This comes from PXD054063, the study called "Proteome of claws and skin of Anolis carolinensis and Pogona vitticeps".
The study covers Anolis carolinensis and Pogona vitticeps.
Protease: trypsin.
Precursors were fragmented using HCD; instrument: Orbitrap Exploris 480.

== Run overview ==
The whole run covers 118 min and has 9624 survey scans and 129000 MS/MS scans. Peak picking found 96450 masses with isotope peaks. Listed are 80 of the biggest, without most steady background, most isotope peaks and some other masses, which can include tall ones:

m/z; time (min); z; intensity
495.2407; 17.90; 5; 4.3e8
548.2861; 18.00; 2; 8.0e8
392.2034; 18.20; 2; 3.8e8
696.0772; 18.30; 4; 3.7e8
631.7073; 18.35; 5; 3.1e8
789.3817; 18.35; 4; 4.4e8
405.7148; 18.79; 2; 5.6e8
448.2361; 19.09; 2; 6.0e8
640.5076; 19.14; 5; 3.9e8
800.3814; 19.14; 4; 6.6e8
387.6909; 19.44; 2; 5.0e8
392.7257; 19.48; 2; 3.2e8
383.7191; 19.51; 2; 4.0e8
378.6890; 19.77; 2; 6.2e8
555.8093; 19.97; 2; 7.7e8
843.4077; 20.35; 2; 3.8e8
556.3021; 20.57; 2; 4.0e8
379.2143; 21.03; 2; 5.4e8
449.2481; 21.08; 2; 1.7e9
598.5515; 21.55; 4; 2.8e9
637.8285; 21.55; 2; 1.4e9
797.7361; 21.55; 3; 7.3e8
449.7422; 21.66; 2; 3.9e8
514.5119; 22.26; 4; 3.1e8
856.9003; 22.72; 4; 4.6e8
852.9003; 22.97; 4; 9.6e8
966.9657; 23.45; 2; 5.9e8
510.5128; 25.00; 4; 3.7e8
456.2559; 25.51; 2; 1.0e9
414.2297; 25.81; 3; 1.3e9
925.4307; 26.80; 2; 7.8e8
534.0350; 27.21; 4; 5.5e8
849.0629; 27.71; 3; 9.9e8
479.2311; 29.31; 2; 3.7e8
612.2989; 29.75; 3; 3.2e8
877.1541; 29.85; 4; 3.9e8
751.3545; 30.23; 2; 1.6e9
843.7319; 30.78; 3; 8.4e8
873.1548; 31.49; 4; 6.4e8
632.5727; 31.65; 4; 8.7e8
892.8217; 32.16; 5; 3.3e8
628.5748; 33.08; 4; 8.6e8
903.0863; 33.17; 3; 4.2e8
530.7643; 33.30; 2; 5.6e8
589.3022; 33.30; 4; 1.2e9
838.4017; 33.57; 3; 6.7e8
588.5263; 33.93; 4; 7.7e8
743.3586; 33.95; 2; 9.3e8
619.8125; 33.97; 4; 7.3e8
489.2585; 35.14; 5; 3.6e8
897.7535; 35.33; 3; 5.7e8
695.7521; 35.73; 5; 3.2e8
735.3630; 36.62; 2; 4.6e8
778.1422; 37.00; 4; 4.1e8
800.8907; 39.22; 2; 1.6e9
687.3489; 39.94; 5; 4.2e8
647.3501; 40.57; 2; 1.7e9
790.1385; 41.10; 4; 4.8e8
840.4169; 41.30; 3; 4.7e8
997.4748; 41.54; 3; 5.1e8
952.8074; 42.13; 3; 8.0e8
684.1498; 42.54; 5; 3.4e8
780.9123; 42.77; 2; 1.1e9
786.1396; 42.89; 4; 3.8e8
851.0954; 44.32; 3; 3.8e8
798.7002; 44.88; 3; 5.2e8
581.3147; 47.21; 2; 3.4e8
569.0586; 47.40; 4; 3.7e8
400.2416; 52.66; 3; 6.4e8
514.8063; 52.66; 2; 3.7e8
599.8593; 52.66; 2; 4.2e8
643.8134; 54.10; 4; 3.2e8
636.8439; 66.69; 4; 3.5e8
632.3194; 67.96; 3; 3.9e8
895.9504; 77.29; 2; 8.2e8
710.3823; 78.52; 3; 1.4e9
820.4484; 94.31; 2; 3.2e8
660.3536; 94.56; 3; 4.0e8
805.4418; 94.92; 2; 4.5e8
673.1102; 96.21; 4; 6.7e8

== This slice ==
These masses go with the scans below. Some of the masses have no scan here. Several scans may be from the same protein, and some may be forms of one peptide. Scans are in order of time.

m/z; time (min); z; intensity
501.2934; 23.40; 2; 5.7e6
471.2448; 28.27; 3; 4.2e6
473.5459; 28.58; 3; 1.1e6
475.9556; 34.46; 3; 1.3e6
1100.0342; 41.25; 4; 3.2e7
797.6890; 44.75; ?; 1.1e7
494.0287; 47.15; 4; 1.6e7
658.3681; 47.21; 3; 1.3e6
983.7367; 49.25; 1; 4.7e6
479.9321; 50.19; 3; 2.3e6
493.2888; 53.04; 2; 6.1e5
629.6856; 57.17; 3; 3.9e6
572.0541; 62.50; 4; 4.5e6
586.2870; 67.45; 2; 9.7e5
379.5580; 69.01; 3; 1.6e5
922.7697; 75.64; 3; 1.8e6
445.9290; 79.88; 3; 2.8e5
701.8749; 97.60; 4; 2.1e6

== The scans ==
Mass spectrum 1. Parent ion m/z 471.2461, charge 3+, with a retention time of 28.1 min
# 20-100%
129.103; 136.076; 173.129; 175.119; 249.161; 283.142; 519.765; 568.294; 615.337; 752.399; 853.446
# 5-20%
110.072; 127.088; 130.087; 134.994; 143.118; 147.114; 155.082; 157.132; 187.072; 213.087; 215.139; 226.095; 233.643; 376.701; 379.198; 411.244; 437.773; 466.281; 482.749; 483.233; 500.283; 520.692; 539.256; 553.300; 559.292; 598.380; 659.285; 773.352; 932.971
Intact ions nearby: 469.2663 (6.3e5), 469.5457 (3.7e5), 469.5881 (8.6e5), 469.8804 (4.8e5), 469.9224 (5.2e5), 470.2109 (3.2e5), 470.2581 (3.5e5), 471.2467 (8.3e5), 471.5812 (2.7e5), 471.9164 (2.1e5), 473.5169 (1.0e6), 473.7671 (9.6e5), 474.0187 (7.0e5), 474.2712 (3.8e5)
Peptide call: IYPGQTHGFVHR 99%
Source protein: Carboxymethylenebutenolidase homolog (LOC110080903, A0ABM5GAA0)
Peak assignments: 175.119 y1+; 411.244 y3+; 615.337 y5+; 752.399 y6+; 376.701 y6++; 853.446 y7+; 519.765 y9++; 568.294 y10++; 379.198 y10+++; 559.292 b5+; 482.749 y8-NH3++; 249.161 a2+; 127.088 internal PG-CO; 155.082 internal PG; 283.142 internal PGQ; 110.072 H immonium; 136.076 Y immonium

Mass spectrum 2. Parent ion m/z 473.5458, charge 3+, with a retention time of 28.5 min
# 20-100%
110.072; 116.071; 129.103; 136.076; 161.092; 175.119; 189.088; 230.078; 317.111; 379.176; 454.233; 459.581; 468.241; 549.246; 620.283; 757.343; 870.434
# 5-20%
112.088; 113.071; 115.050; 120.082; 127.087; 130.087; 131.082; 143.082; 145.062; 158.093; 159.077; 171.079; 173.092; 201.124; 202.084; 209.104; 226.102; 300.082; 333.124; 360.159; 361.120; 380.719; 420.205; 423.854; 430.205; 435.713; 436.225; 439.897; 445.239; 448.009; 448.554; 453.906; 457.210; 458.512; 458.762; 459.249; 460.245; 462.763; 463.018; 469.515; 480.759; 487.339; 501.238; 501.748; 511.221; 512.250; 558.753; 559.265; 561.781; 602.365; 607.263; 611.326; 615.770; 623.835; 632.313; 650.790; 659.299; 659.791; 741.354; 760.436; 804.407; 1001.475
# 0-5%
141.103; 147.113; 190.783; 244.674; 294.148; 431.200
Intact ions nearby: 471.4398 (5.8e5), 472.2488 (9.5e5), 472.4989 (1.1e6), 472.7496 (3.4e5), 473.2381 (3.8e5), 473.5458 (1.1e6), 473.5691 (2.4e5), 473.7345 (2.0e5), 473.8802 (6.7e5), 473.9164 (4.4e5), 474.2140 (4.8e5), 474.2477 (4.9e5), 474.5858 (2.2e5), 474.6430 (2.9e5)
Peptide call: TSNDMIHAENMR 99%
Source protein: Moesin (MSN, A0ABM5EVX4)
Peak assignments: 175.119 y1+; 420.205 y3+; 549.246 y4+; 620.283 y5+; 757.343 y6+; 379.176 y6++; 870.434 y7+; 435.713 y7++; 1001.475 y8+; 501.238 y8++; 558.753 y9++; 615.770 y10++; 659.299 y11++; 189.088 b2+; 158.093 y1-NH3+; 607.263 y10-NH3++; 171.079 b2-H2O+; 161.092 a2+; 202.084 internal SN; 209.104 internal HA; 230.078 internal ND; 317.111 internal SND; 360.159 internal DMI; 361.120 internal NDM; 110.072 H immonium; 112.088 R-NH3 immonium

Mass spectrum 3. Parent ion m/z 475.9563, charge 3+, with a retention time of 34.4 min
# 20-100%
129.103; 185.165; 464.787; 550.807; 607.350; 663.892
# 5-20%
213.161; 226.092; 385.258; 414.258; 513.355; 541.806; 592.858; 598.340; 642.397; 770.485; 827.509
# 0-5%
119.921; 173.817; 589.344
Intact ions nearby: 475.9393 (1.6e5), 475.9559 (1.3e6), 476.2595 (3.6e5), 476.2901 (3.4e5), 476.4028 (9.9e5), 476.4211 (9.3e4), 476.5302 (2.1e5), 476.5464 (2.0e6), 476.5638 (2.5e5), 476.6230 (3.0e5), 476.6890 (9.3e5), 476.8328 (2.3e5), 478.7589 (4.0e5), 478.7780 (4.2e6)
Peptide call: VLLGDTGKEKLPR 99%
Source protein: Small ribosomal subunit protein uS17 (RPS11, A0ABM5FVJ4)
Peak assignments: 385.258 y3+; 513.355 y4+; 642.397 y5+; 770.485 y6+; 827.509 y7+; 414.258 y7++; 464.787 y8++; 550.807 y10++; 607.350 y11++; 663.892 y12++; 213.161 b2+; 541.806 y10-H2O++; 598.340 y11-H2O++; 185.165 a2+

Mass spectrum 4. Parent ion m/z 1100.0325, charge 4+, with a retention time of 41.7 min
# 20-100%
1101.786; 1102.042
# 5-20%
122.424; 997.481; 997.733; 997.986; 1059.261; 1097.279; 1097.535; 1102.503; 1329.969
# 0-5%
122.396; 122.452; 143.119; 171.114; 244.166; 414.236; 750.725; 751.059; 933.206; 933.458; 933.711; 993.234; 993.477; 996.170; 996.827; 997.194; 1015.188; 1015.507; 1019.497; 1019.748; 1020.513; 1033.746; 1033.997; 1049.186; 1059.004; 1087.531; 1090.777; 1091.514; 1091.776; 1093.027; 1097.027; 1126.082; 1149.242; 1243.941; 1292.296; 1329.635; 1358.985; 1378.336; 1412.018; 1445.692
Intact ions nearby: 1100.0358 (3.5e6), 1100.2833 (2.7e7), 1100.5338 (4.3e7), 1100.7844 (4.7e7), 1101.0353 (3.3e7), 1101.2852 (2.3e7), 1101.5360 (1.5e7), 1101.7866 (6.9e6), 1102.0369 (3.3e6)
Peptide call: no reliable match

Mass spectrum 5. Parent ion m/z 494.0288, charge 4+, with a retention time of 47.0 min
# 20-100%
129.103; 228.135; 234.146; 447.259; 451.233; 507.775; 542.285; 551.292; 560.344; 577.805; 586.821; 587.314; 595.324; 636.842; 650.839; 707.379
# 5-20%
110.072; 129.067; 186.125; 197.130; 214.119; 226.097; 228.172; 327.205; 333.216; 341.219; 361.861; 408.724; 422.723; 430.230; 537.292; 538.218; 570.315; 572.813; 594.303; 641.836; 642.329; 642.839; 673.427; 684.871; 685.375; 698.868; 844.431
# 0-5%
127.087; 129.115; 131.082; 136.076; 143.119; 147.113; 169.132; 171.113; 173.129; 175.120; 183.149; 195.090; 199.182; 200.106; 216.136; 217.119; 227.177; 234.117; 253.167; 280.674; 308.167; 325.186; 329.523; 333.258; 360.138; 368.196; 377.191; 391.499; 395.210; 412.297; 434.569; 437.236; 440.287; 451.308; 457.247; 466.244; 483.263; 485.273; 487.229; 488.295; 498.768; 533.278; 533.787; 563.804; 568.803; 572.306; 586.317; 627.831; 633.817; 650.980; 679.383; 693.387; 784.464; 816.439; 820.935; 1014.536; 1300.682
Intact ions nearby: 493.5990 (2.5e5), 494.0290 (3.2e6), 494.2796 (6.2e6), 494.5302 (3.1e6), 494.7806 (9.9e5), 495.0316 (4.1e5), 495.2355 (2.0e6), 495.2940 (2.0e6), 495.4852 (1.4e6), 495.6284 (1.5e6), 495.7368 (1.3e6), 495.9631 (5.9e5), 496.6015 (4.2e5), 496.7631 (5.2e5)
Peptide call: LRNWHHGLSAQILNVKS 99%
Source protein: LIM domain-binding protein 3 isoform X23 (LDB3, A0A6J0UQU4)
Peak assignments: 234.146 y2+; 333.216 y3+; 447.259 y4+; 560.344 y5+; 280.674 y5++; 673.427 y6+; 570.315 b4+; 707.379 b5+; 844.431 b6+; 422.723 b6++; 451.233 b7++; 1014.536 b8+; 507.775 b8++; 551.292 b9++; 1300.682 b11+; 650.839 b11++; 216.136 y2-H2O+; 217.119 y2-NH3+; 430.230 y4-NH3+; 784.464 y7-NH3+; 693.387 y13-H2O++; 253.167 b2-NH3+; 127.087 b2-NH3++; 498.768 b8-H2O++; 542.285 b9-H2O++; 577.805 b10-H2O++; 641.836 b11-H2O++; 642.329 b11-NH3++; 698.868 b12-NH3++; 679.383 a5+; 816.439 a6+; 143.119 internal GL-CO; 171.113 internal GL; 186.125 internal NV-CO; 195.090 internal HG; 199.182 internal IL-CO; 200.106 internal AQ; 214.119 internal NV; 227.177 internal IL; 228.135 internal LN; 228.172 internal VK; 327.205 internal LNV; 341.219 internal ILN; 440.287 internal ILNV; 110.072 H immonium; 129.115 R immonium

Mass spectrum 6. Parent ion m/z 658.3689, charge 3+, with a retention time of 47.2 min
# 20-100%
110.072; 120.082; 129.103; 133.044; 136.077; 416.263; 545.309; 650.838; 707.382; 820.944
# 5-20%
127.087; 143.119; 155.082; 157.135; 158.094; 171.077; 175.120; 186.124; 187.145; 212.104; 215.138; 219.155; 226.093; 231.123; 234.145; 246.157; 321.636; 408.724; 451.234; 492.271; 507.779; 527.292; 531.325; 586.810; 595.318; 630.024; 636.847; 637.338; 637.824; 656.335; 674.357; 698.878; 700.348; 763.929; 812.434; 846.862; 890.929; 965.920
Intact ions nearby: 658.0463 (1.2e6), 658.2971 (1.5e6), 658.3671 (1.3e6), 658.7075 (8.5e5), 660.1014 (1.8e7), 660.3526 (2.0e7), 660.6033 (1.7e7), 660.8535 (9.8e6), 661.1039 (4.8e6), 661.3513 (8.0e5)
The same neutral mass as scan 5, in a different charge state and at about the same time. Shared peaks include that scan's b5+, b7++, b8++, b11++ and y2+.
Peptide call: LRNWHHGLSAQILNVKS 99%
Source protein: LIM domain-binding protein 3 isoform X23 (LDB3, A0A6J0UQU4)
Peak assignments: 234.145 y2+; 707.382 b5+; 451.234 b7++; 507.779 b8++; 586.810 b10++; 650.838 b11++; 763.929 b13++; 820.944 b14++; 127.087 b2-NH3++; 698.878 b12-NH3++; 812.434 b14-NH3++; 110.072 H immonium

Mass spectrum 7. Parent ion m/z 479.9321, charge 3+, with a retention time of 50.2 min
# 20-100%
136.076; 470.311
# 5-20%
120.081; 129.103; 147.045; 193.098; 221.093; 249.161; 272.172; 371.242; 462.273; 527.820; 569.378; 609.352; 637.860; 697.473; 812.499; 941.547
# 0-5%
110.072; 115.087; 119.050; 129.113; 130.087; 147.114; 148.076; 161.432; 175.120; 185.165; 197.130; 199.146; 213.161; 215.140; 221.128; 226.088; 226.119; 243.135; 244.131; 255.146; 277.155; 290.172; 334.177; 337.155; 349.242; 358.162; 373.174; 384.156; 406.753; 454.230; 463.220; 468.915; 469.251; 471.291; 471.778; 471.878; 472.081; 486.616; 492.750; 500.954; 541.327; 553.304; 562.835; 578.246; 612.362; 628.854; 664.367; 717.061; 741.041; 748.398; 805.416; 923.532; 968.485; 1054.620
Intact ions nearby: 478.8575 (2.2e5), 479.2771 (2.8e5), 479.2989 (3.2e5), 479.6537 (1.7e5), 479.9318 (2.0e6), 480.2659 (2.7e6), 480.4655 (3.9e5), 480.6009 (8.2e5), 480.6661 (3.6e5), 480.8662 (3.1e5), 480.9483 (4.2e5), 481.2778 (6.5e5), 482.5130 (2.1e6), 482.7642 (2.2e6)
Peptide call: YGYIEDKVVVPR 99%
Source protein: CD44 antigen (CD44, A0A6J0SQ52)
Peak assignments: 175.120 y1+; 272.172 y2+; 371.242 y3+; 470.311 y4+; 569.378 y5+; 697.473 y6+; 349.242 y6++; 812.499 y7+; 406.753 y7++; 941.547 y8+; 1054.620 y9+; 527.820 y9++; 609.352 y10++; 637.860 y11++; 221.093 b2+; 384.156 b3+; 968.485 b8+; 255.146 y2-NH3+; 923.532 y8-H2O+; 462.273 y8-H2O++; 628.854 y11-H2O++; 193.098 a2+; 197.130 internal VP; 199.146 internal VV; 215.140 internal IE-CO; 243.135 internal IE; 244.131 internal DK; 249.161 internal YI-CO; 277.155 internal YI; 334.177 internal GYI; 358.162 internal IED; 373.174 internal EDK; 463.220 internal GYIE; 129.113 R immonium; 136.076 Y immonium

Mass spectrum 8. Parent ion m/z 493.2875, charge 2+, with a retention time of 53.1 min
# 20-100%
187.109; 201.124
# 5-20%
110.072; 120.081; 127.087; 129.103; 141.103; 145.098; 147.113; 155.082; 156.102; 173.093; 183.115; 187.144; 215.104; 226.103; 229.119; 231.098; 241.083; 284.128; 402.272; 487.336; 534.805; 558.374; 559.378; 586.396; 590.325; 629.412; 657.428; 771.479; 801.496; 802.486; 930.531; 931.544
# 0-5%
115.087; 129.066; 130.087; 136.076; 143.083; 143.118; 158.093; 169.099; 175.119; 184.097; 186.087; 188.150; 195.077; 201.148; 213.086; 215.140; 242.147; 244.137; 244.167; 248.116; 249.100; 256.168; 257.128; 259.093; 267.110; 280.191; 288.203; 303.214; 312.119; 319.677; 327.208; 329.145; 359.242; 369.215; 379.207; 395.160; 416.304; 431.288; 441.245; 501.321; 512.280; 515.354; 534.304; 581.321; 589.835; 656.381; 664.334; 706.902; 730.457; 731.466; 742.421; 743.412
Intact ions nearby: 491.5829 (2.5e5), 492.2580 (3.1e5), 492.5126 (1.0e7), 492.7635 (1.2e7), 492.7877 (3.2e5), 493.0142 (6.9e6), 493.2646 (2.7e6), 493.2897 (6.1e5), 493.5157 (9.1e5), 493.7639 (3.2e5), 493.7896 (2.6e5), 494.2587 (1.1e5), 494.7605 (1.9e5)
Peptide call: DVNAAIAAIK 85%
Source protein: Tubulin alpha chain (TUBA4A, A0A6J0THA7)
Peak assignments: 147.113 y1+; 402.272 y4+; 515.354 y5+; 586.396 y6+; 657.428 y7+; 771.479 y8+; 215.104 b2+; 329.145 b3+; 129.103 y1-H2O+; 130.087 y1-NH3+; 312.119 b3-NH3+; 187.109 a2+

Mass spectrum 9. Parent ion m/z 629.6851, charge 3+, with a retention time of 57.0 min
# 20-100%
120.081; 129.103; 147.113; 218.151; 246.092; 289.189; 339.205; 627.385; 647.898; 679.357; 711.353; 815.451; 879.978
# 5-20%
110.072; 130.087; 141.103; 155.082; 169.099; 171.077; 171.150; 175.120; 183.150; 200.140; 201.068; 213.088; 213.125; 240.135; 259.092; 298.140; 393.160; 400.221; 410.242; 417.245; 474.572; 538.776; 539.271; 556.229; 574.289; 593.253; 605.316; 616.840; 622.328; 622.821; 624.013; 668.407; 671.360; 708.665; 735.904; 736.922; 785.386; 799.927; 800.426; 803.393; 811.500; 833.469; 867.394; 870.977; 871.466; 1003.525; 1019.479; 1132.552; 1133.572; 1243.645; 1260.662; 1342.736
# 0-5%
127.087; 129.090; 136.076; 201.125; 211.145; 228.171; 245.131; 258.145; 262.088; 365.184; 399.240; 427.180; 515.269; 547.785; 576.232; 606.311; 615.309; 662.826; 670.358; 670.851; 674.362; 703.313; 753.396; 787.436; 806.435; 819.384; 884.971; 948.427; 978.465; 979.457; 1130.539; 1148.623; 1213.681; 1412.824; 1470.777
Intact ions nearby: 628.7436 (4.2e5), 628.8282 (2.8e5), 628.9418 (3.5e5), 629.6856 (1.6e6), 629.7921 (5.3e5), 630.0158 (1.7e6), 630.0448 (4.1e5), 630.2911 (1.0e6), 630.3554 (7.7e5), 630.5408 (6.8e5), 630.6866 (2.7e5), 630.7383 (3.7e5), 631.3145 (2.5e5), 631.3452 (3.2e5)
Peptide call: KEGYDLRVDAIPIQAAK 99%
Source protein: Nebulin (NEB, A0A803TC14, Anolis carolinensis)
Peak assignments: 147.113 y1+; 218.151 y2+; 289.189 y3+; 417.245 y4+; 627.385 y6+; 811.500 y8+; 647.898 y12++; 815.451 y15++; 879.978 y16++; 258.145 b2+; 593.253 b5+; 538.776 b9++; 574.289 b10++; 1260.662 b11+; 679.357 b12++; 1470.777 b13+; 735.904 b13++; 799.927 b14++; 870.977 b16++; 129.103 y1-H2O+; 130.087 y1-NH3+; 200.140 y2-H2O+; 201.125 y2-NH3+; 400.221 y4-NH3+; 806.435 y15-H2O++; 871.466 y16-NH3++; 240.135 b2-H2O+; 298.140 b3-NH3+; 576.232 b5-NH3+; 1130.539 b10-NH3+; 1243.645 b11-NH3+; 622.328 b11-NH3++; 670.358 b12-H2O++; 670.851 b12-NH3++; 624.013 precursor-NH3+++; 183.150 internal IP-CO; 211.145 internal IP; 339.205 internal PIQ; 410.242 internal PIQA; 136.076 Y immonium; 800.426 b14++ 13C

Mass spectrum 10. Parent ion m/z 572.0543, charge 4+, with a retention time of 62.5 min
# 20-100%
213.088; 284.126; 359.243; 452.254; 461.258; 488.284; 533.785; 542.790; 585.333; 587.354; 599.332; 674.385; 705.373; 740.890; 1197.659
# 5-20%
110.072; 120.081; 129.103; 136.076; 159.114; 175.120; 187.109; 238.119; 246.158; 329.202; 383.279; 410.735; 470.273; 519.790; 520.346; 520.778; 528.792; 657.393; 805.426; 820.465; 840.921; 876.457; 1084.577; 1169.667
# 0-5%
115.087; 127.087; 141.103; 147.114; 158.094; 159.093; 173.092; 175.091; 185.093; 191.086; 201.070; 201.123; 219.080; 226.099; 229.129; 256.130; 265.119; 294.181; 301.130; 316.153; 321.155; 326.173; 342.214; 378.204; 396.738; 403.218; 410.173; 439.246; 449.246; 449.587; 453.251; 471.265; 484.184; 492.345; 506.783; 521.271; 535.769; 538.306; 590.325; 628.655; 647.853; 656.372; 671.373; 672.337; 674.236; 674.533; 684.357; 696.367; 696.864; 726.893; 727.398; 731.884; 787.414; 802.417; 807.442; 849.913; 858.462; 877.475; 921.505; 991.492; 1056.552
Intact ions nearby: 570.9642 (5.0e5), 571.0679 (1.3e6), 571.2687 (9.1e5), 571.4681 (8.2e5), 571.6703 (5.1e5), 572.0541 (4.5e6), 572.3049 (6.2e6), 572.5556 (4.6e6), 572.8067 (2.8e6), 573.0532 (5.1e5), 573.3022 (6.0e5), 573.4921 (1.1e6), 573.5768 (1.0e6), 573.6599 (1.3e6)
Peptide call: RLIHHYTYLPDAMSVQ(deam)LAR 99%
Source protein: Nebulin (NEB, A0A803TC14, Anolis carolinensis)
Peak assignments: 175.120 y1+; 246.158 y2+; 359.243 y3+; 488.284 y4+; 587.354 y5+; 294.181 y5++; 674.385 y6+; 805.426 y7+; 403.218 y7++; 876.457 y8+; 991.492 y9+; 383.279 b3+; 657.393 b5+; 329.202 b5++; 820.465 b6+; 410.735 b6++; 921.505 b7+; 461.258 b7++; 1084.577 b8+; 542.790 b8++; 1197.659 b9+; 599.332 b9++; 647.853 b10++; 705.373 b11++; 740.890 b12++; 158.094 y1-NH3+; 229.129 y2-NH3+; 342.214 y3-NH3+; 470.273 y4-H2O+; 656.372 y6-H2O+; 787.414 y7-H2O+; 858.462 y8-H2O+; 535.769 y10-H2O++; 127.087 b2-NH3++; 452.254 b7-H2O++; 533.785 b8-H2O++; 590.325 b9-H2O++; 696.367 b11-H2O++; 696.864 b11-NH3++; 731.884 b12-H2O++; 840.921 b14-H2O++; 1169.667 a9+; 159.114 internal SV-CO; 185.093 internal PD-CO; 187.109 internal SV; 191.086 internal MS-CO; 201.070 internal MS-H2O; 213.088 internal PD; 219.080 internal MS; 265.119 internal YT; 284.126 internal PDA; 301.130 internal HY; 316.153 internal SVQ(deam); 326.173 internal LPD; 378.204 internal TYL; 110.072 H immonium; 136.076 Y immonium

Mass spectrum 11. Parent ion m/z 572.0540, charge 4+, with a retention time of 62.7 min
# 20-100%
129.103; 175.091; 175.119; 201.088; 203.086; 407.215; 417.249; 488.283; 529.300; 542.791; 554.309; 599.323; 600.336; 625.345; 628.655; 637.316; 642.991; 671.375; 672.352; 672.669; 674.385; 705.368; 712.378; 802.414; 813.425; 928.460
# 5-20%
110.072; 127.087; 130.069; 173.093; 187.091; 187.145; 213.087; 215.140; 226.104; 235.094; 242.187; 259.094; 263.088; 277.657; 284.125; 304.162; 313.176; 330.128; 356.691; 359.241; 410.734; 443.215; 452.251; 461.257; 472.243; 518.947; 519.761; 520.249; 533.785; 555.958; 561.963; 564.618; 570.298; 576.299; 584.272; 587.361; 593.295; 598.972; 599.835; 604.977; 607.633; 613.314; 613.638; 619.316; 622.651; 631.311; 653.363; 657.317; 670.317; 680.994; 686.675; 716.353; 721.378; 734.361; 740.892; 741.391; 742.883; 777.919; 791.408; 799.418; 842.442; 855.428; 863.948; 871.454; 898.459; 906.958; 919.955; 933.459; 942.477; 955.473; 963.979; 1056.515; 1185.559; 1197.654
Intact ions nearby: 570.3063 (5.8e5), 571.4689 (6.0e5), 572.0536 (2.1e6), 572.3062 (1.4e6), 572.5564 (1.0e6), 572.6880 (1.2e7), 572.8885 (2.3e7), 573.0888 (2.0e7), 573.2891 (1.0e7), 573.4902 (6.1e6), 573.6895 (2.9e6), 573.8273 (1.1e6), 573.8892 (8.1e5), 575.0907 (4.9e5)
The same precursor as scan 10 and at about the same time. Recurring here: scan 10's b9++, b11++, b12++, y1+, y3+, y4+, y5+ and y6+.
Peptide call: RLIHHYTYLPDAMSVQ(deam)LAR 99%
Source protein: Nebulin (NEB, A0A803TC14, Anolis carolinensis)
Peak assignments: 175.119 y1+; 359.241 y3+; 488.283 y4+; 587.361 y5+; 674.385 y6+; 672.669 y17+++; 410.734 b6++; 461.257 b7++; 542.791 b8++; 1197.654 b9+; 599.323 b9++; 705.368 b11++; 740.892 b12++; 963.979 b16++; 642.991 b16+++; 127.087 b2-NH3++; 452.251 b7-H2O++; 533.785 b8-H2O++; 955.473 b16-NH3++; 284.125 internal PDA; 110.072 H immonium; 741.391 b12++ 13C

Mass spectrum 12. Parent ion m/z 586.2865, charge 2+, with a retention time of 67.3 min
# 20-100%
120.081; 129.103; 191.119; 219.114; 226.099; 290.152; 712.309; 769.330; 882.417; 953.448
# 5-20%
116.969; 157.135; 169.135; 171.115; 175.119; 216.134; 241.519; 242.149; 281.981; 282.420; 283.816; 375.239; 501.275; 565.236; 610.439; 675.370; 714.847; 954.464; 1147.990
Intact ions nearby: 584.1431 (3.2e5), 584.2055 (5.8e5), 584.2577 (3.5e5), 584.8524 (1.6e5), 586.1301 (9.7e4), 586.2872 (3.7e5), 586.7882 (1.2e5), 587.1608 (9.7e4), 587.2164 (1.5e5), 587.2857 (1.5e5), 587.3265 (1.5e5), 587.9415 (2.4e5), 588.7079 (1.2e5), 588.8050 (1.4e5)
Peptide call: AFALGFETC(cam)R 99%
Source protein: CD44 antigen (CD44, A0A6J0SQ52)
Peak assignments: 175.119 y1+; 565.236 y4+; 712.309 y5+; 769.330 y6+; 882.417 y7+; 953.448 y8+; 219.114 b2+; 290.152 b3+; 191.119 a2+; 242.149 internal ALG; 120.081 F immonium

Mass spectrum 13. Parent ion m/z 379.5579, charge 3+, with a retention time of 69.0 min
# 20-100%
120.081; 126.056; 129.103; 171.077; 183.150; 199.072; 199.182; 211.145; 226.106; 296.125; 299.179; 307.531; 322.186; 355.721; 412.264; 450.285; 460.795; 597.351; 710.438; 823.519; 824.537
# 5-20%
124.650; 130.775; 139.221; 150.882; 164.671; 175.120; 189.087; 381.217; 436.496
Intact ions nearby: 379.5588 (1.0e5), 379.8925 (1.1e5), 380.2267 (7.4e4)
Peptide call: ESPLLFKFR 90%
Source protein: Moesin (MSN, A0ABM5EVX4)
Peak assignments: 175.120 y1+; 322.186 y2+; 450.285 y3+; 597.351 y4+; 299.179 y4++; 710.438 y5+; 355.721 y5++; 823.519 y6+; 412.264 y6++; 460.795 y7++; 307.531 y7+++; 199.072 b2-H2O+; 296.125 b3-H2O+; 189.087 a2+; 183.150 internal PL-CO; 211.145 internal PL; 120.081 F immonium

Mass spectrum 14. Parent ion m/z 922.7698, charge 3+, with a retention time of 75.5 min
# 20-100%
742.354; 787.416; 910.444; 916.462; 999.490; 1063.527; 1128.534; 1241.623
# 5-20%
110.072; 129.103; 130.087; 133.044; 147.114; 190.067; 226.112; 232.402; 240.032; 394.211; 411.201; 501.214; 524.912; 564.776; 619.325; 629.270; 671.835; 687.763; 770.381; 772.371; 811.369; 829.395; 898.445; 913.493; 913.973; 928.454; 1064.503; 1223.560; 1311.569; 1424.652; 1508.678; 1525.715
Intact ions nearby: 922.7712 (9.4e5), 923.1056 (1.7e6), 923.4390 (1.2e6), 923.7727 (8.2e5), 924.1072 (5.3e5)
Peptide call: AYHEQLSVAEITNSC(cam)FEPANQMVK 99%
Source protein: Tubulin alpha chain (TUBA4A, A0A6J0THA7)
Peak assignments: 147.114 y1+; 619.325 y5+; 787.416 y7+; 394.211 y7++; 916.462 y8+; 1063.527 y9+; 1223.560 y10+; 1424.652 y12+; 501.214 b4+; 629.270 b5+; 742.354 b6+; 829.395 b7+; 928.454 b8+; 999.490 b9+; 1128.534 b10+; 564.776 b10++; 1241.623 b11+; 671.835 b12++; 772.371 b14++; 129.103 y1-H2O+; 130.087 y1-NH3+; 770.381 y7-NH3+; 898.445 y8-H2O+; 811.369 b7-H2O+; 910.444 b8-H2O+; 1525.715 b14-H2O+; 411.201 internal PANQ; 110.072 H immonium; 133.044 C(cam) immonium

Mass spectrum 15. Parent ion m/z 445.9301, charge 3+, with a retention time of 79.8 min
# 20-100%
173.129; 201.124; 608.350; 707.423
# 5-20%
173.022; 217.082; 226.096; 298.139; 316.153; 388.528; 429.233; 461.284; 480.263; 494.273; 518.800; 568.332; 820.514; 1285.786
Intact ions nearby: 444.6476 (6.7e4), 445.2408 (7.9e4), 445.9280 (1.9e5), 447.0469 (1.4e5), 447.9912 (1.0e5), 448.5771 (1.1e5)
Peptide call: SLVSELVFSARK 99%
Source protein: Delta(3,5)-Delta(2,4)-dienoyl-CoA isomerase, mitochondrial isoform X1 (ECH1, A0ABM5ERF3)
Peak assignments: 461.284 y4+; 608.350 y5+; 707.423 y6+; 820.514 y7+; 518.800 y9++; 568.332 y10++; 201.124 b2+; 173.129 a2+; 217.082 internal SE; 298.139 internal VSE-H2O; 316.153 internal VSE; 429.233 internal LVSE

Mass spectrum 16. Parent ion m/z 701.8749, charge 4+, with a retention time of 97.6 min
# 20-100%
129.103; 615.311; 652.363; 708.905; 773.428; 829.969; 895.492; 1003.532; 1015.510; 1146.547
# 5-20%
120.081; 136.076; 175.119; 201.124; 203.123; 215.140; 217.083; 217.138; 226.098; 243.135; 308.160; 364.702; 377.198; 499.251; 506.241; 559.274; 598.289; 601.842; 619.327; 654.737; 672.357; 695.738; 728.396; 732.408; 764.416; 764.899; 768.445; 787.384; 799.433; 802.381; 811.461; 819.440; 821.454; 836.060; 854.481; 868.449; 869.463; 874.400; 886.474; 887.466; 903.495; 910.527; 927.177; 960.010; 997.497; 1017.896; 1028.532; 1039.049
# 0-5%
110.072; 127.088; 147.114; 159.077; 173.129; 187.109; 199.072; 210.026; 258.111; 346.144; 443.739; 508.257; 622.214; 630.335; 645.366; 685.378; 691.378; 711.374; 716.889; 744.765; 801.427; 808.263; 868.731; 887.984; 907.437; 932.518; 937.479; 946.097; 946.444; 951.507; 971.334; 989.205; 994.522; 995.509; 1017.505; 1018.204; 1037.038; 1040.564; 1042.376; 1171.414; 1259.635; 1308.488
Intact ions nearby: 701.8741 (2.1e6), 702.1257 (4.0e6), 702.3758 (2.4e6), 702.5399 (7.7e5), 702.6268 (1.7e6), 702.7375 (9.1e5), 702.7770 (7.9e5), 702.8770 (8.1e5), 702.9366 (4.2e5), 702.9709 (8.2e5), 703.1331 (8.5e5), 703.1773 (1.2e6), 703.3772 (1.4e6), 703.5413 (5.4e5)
Peptide call: KTQEQLASEMLELTNRISLLEMAR 99%
Source protein: Moesin (MSN, A0ABM5EVX4)
Peak assignments: 175.119 y1+; 377.198 y3+; 506.241 y4+; 619.327 y5+; 732.408 y6+; 819.440 y7+; 932.518 y8+; 601.842 y10++; 652.363 y11++; 708.905 y12++; 773.428 y13++; 829.969 y14++; 895.492 y15++; 960.010 y16++; 1003.532 y17++; 1039.049 y18++; 615.311 b5+; 308.160 b5++; 728.396 b6+; 364.702 b6++; 799.433 b7+; 886.474 b8+; 443.739 b8++; 1015.510 b9+; 508.257 b9++; 1146.547 b10+; 1259.635 b11+; 1037.038 b18++; 801.427 y7-H2O+; 764.416 y13-H2O++; 821.454 y14-NH3++; 951.507 y16-NH3++; 994.522 y17-H2O++; 598.289 b5-NH3+; 711.374 b6-NH3+; 868.449 b8-H2O+; 997.497 b9-H2O+; 499.251 b9-H2O++; 1028.532 b18-NH3++; 159.077 internal AS; 173.129 internal IS-CO; 199.072 internal SE-H2O; 201.124 internal IS; 215.140 internal LT; 217.083 internal SE; 243.135 internal LE; 258.111 internal QE

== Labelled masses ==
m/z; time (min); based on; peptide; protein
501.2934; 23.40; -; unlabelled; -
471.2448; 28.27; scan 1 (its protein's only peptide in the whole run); IYPGQTHGFVHR; Carboxymethylenebutenolidase homolog (A0ABM5GAA0) (rests on one peptide)
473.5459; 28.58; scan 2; TSNDMIHAENMR; MSN
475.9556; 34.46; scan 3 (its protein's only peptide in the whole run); VLLGDTGKEKLPR; RPS11 (rests on one peptide)
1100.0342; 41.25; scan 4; unlabelled; -
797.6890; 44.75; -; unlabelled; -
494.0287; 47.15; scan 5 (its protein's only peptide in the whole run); LRNWHHGLSAQILNVKS; LDB3 (rests on one peptide)
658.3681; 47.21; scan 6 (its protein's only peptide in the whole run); LRNWHHGLSAQILNVKS; LDB3 (rests on one peptide)
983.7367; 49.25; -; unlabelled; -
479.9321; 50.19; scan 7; YGYIEDKVVVPR; CD44
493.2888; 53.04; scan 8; DVNAAIAAIK; TUBA4A
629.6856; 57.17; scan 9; KEGYDLRVDAIPIQAAK; NEB
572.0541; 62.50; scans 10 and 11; RLIHHYTYLPDAMSVQ(deam)LAR; NEB
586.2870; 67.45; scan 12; AFALGFETC(cam)R; CD44
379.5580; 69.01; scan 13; ESPLLFKFR; MSN
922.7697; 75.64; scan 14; AYHEQLSVAEITNSC(cam)FEPANQMVK; TUBA4A
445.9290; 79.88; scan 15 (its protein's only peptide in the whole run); SLVSELVFSARK; ECH1 (rests on one peptide)
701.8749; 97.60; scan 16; KTQEQLASEMLELTNRISLLEMAR; MSN

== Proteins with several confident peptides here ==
- Scans 2, 13 and 16: 3 peptides of Moesin (MSN, A0ABM5EVX4). These scans cover residues 73-81, 412-435 and 542-553 of its 580 residues.
- Scans 7 and 12: 2 peptides of CD44 antigen (CD44, A0A6J0SQ52). These scans cover residues 69-90 of its 1050 residues.
- Scans 8 and 14: 2 peptides of Tubulin alpha chain (TUBA4A, A0A6J0THA7). These scans cover residues 281-304 and 327-336 of its 448 residues.
- Scans 9, 10 and 11: 2 peptides of Nebulin (NEB, A0A803TC14, Anolis carolinensis). These scans cover residues 1334-1352 and 3251-3267 of its 7007 residues.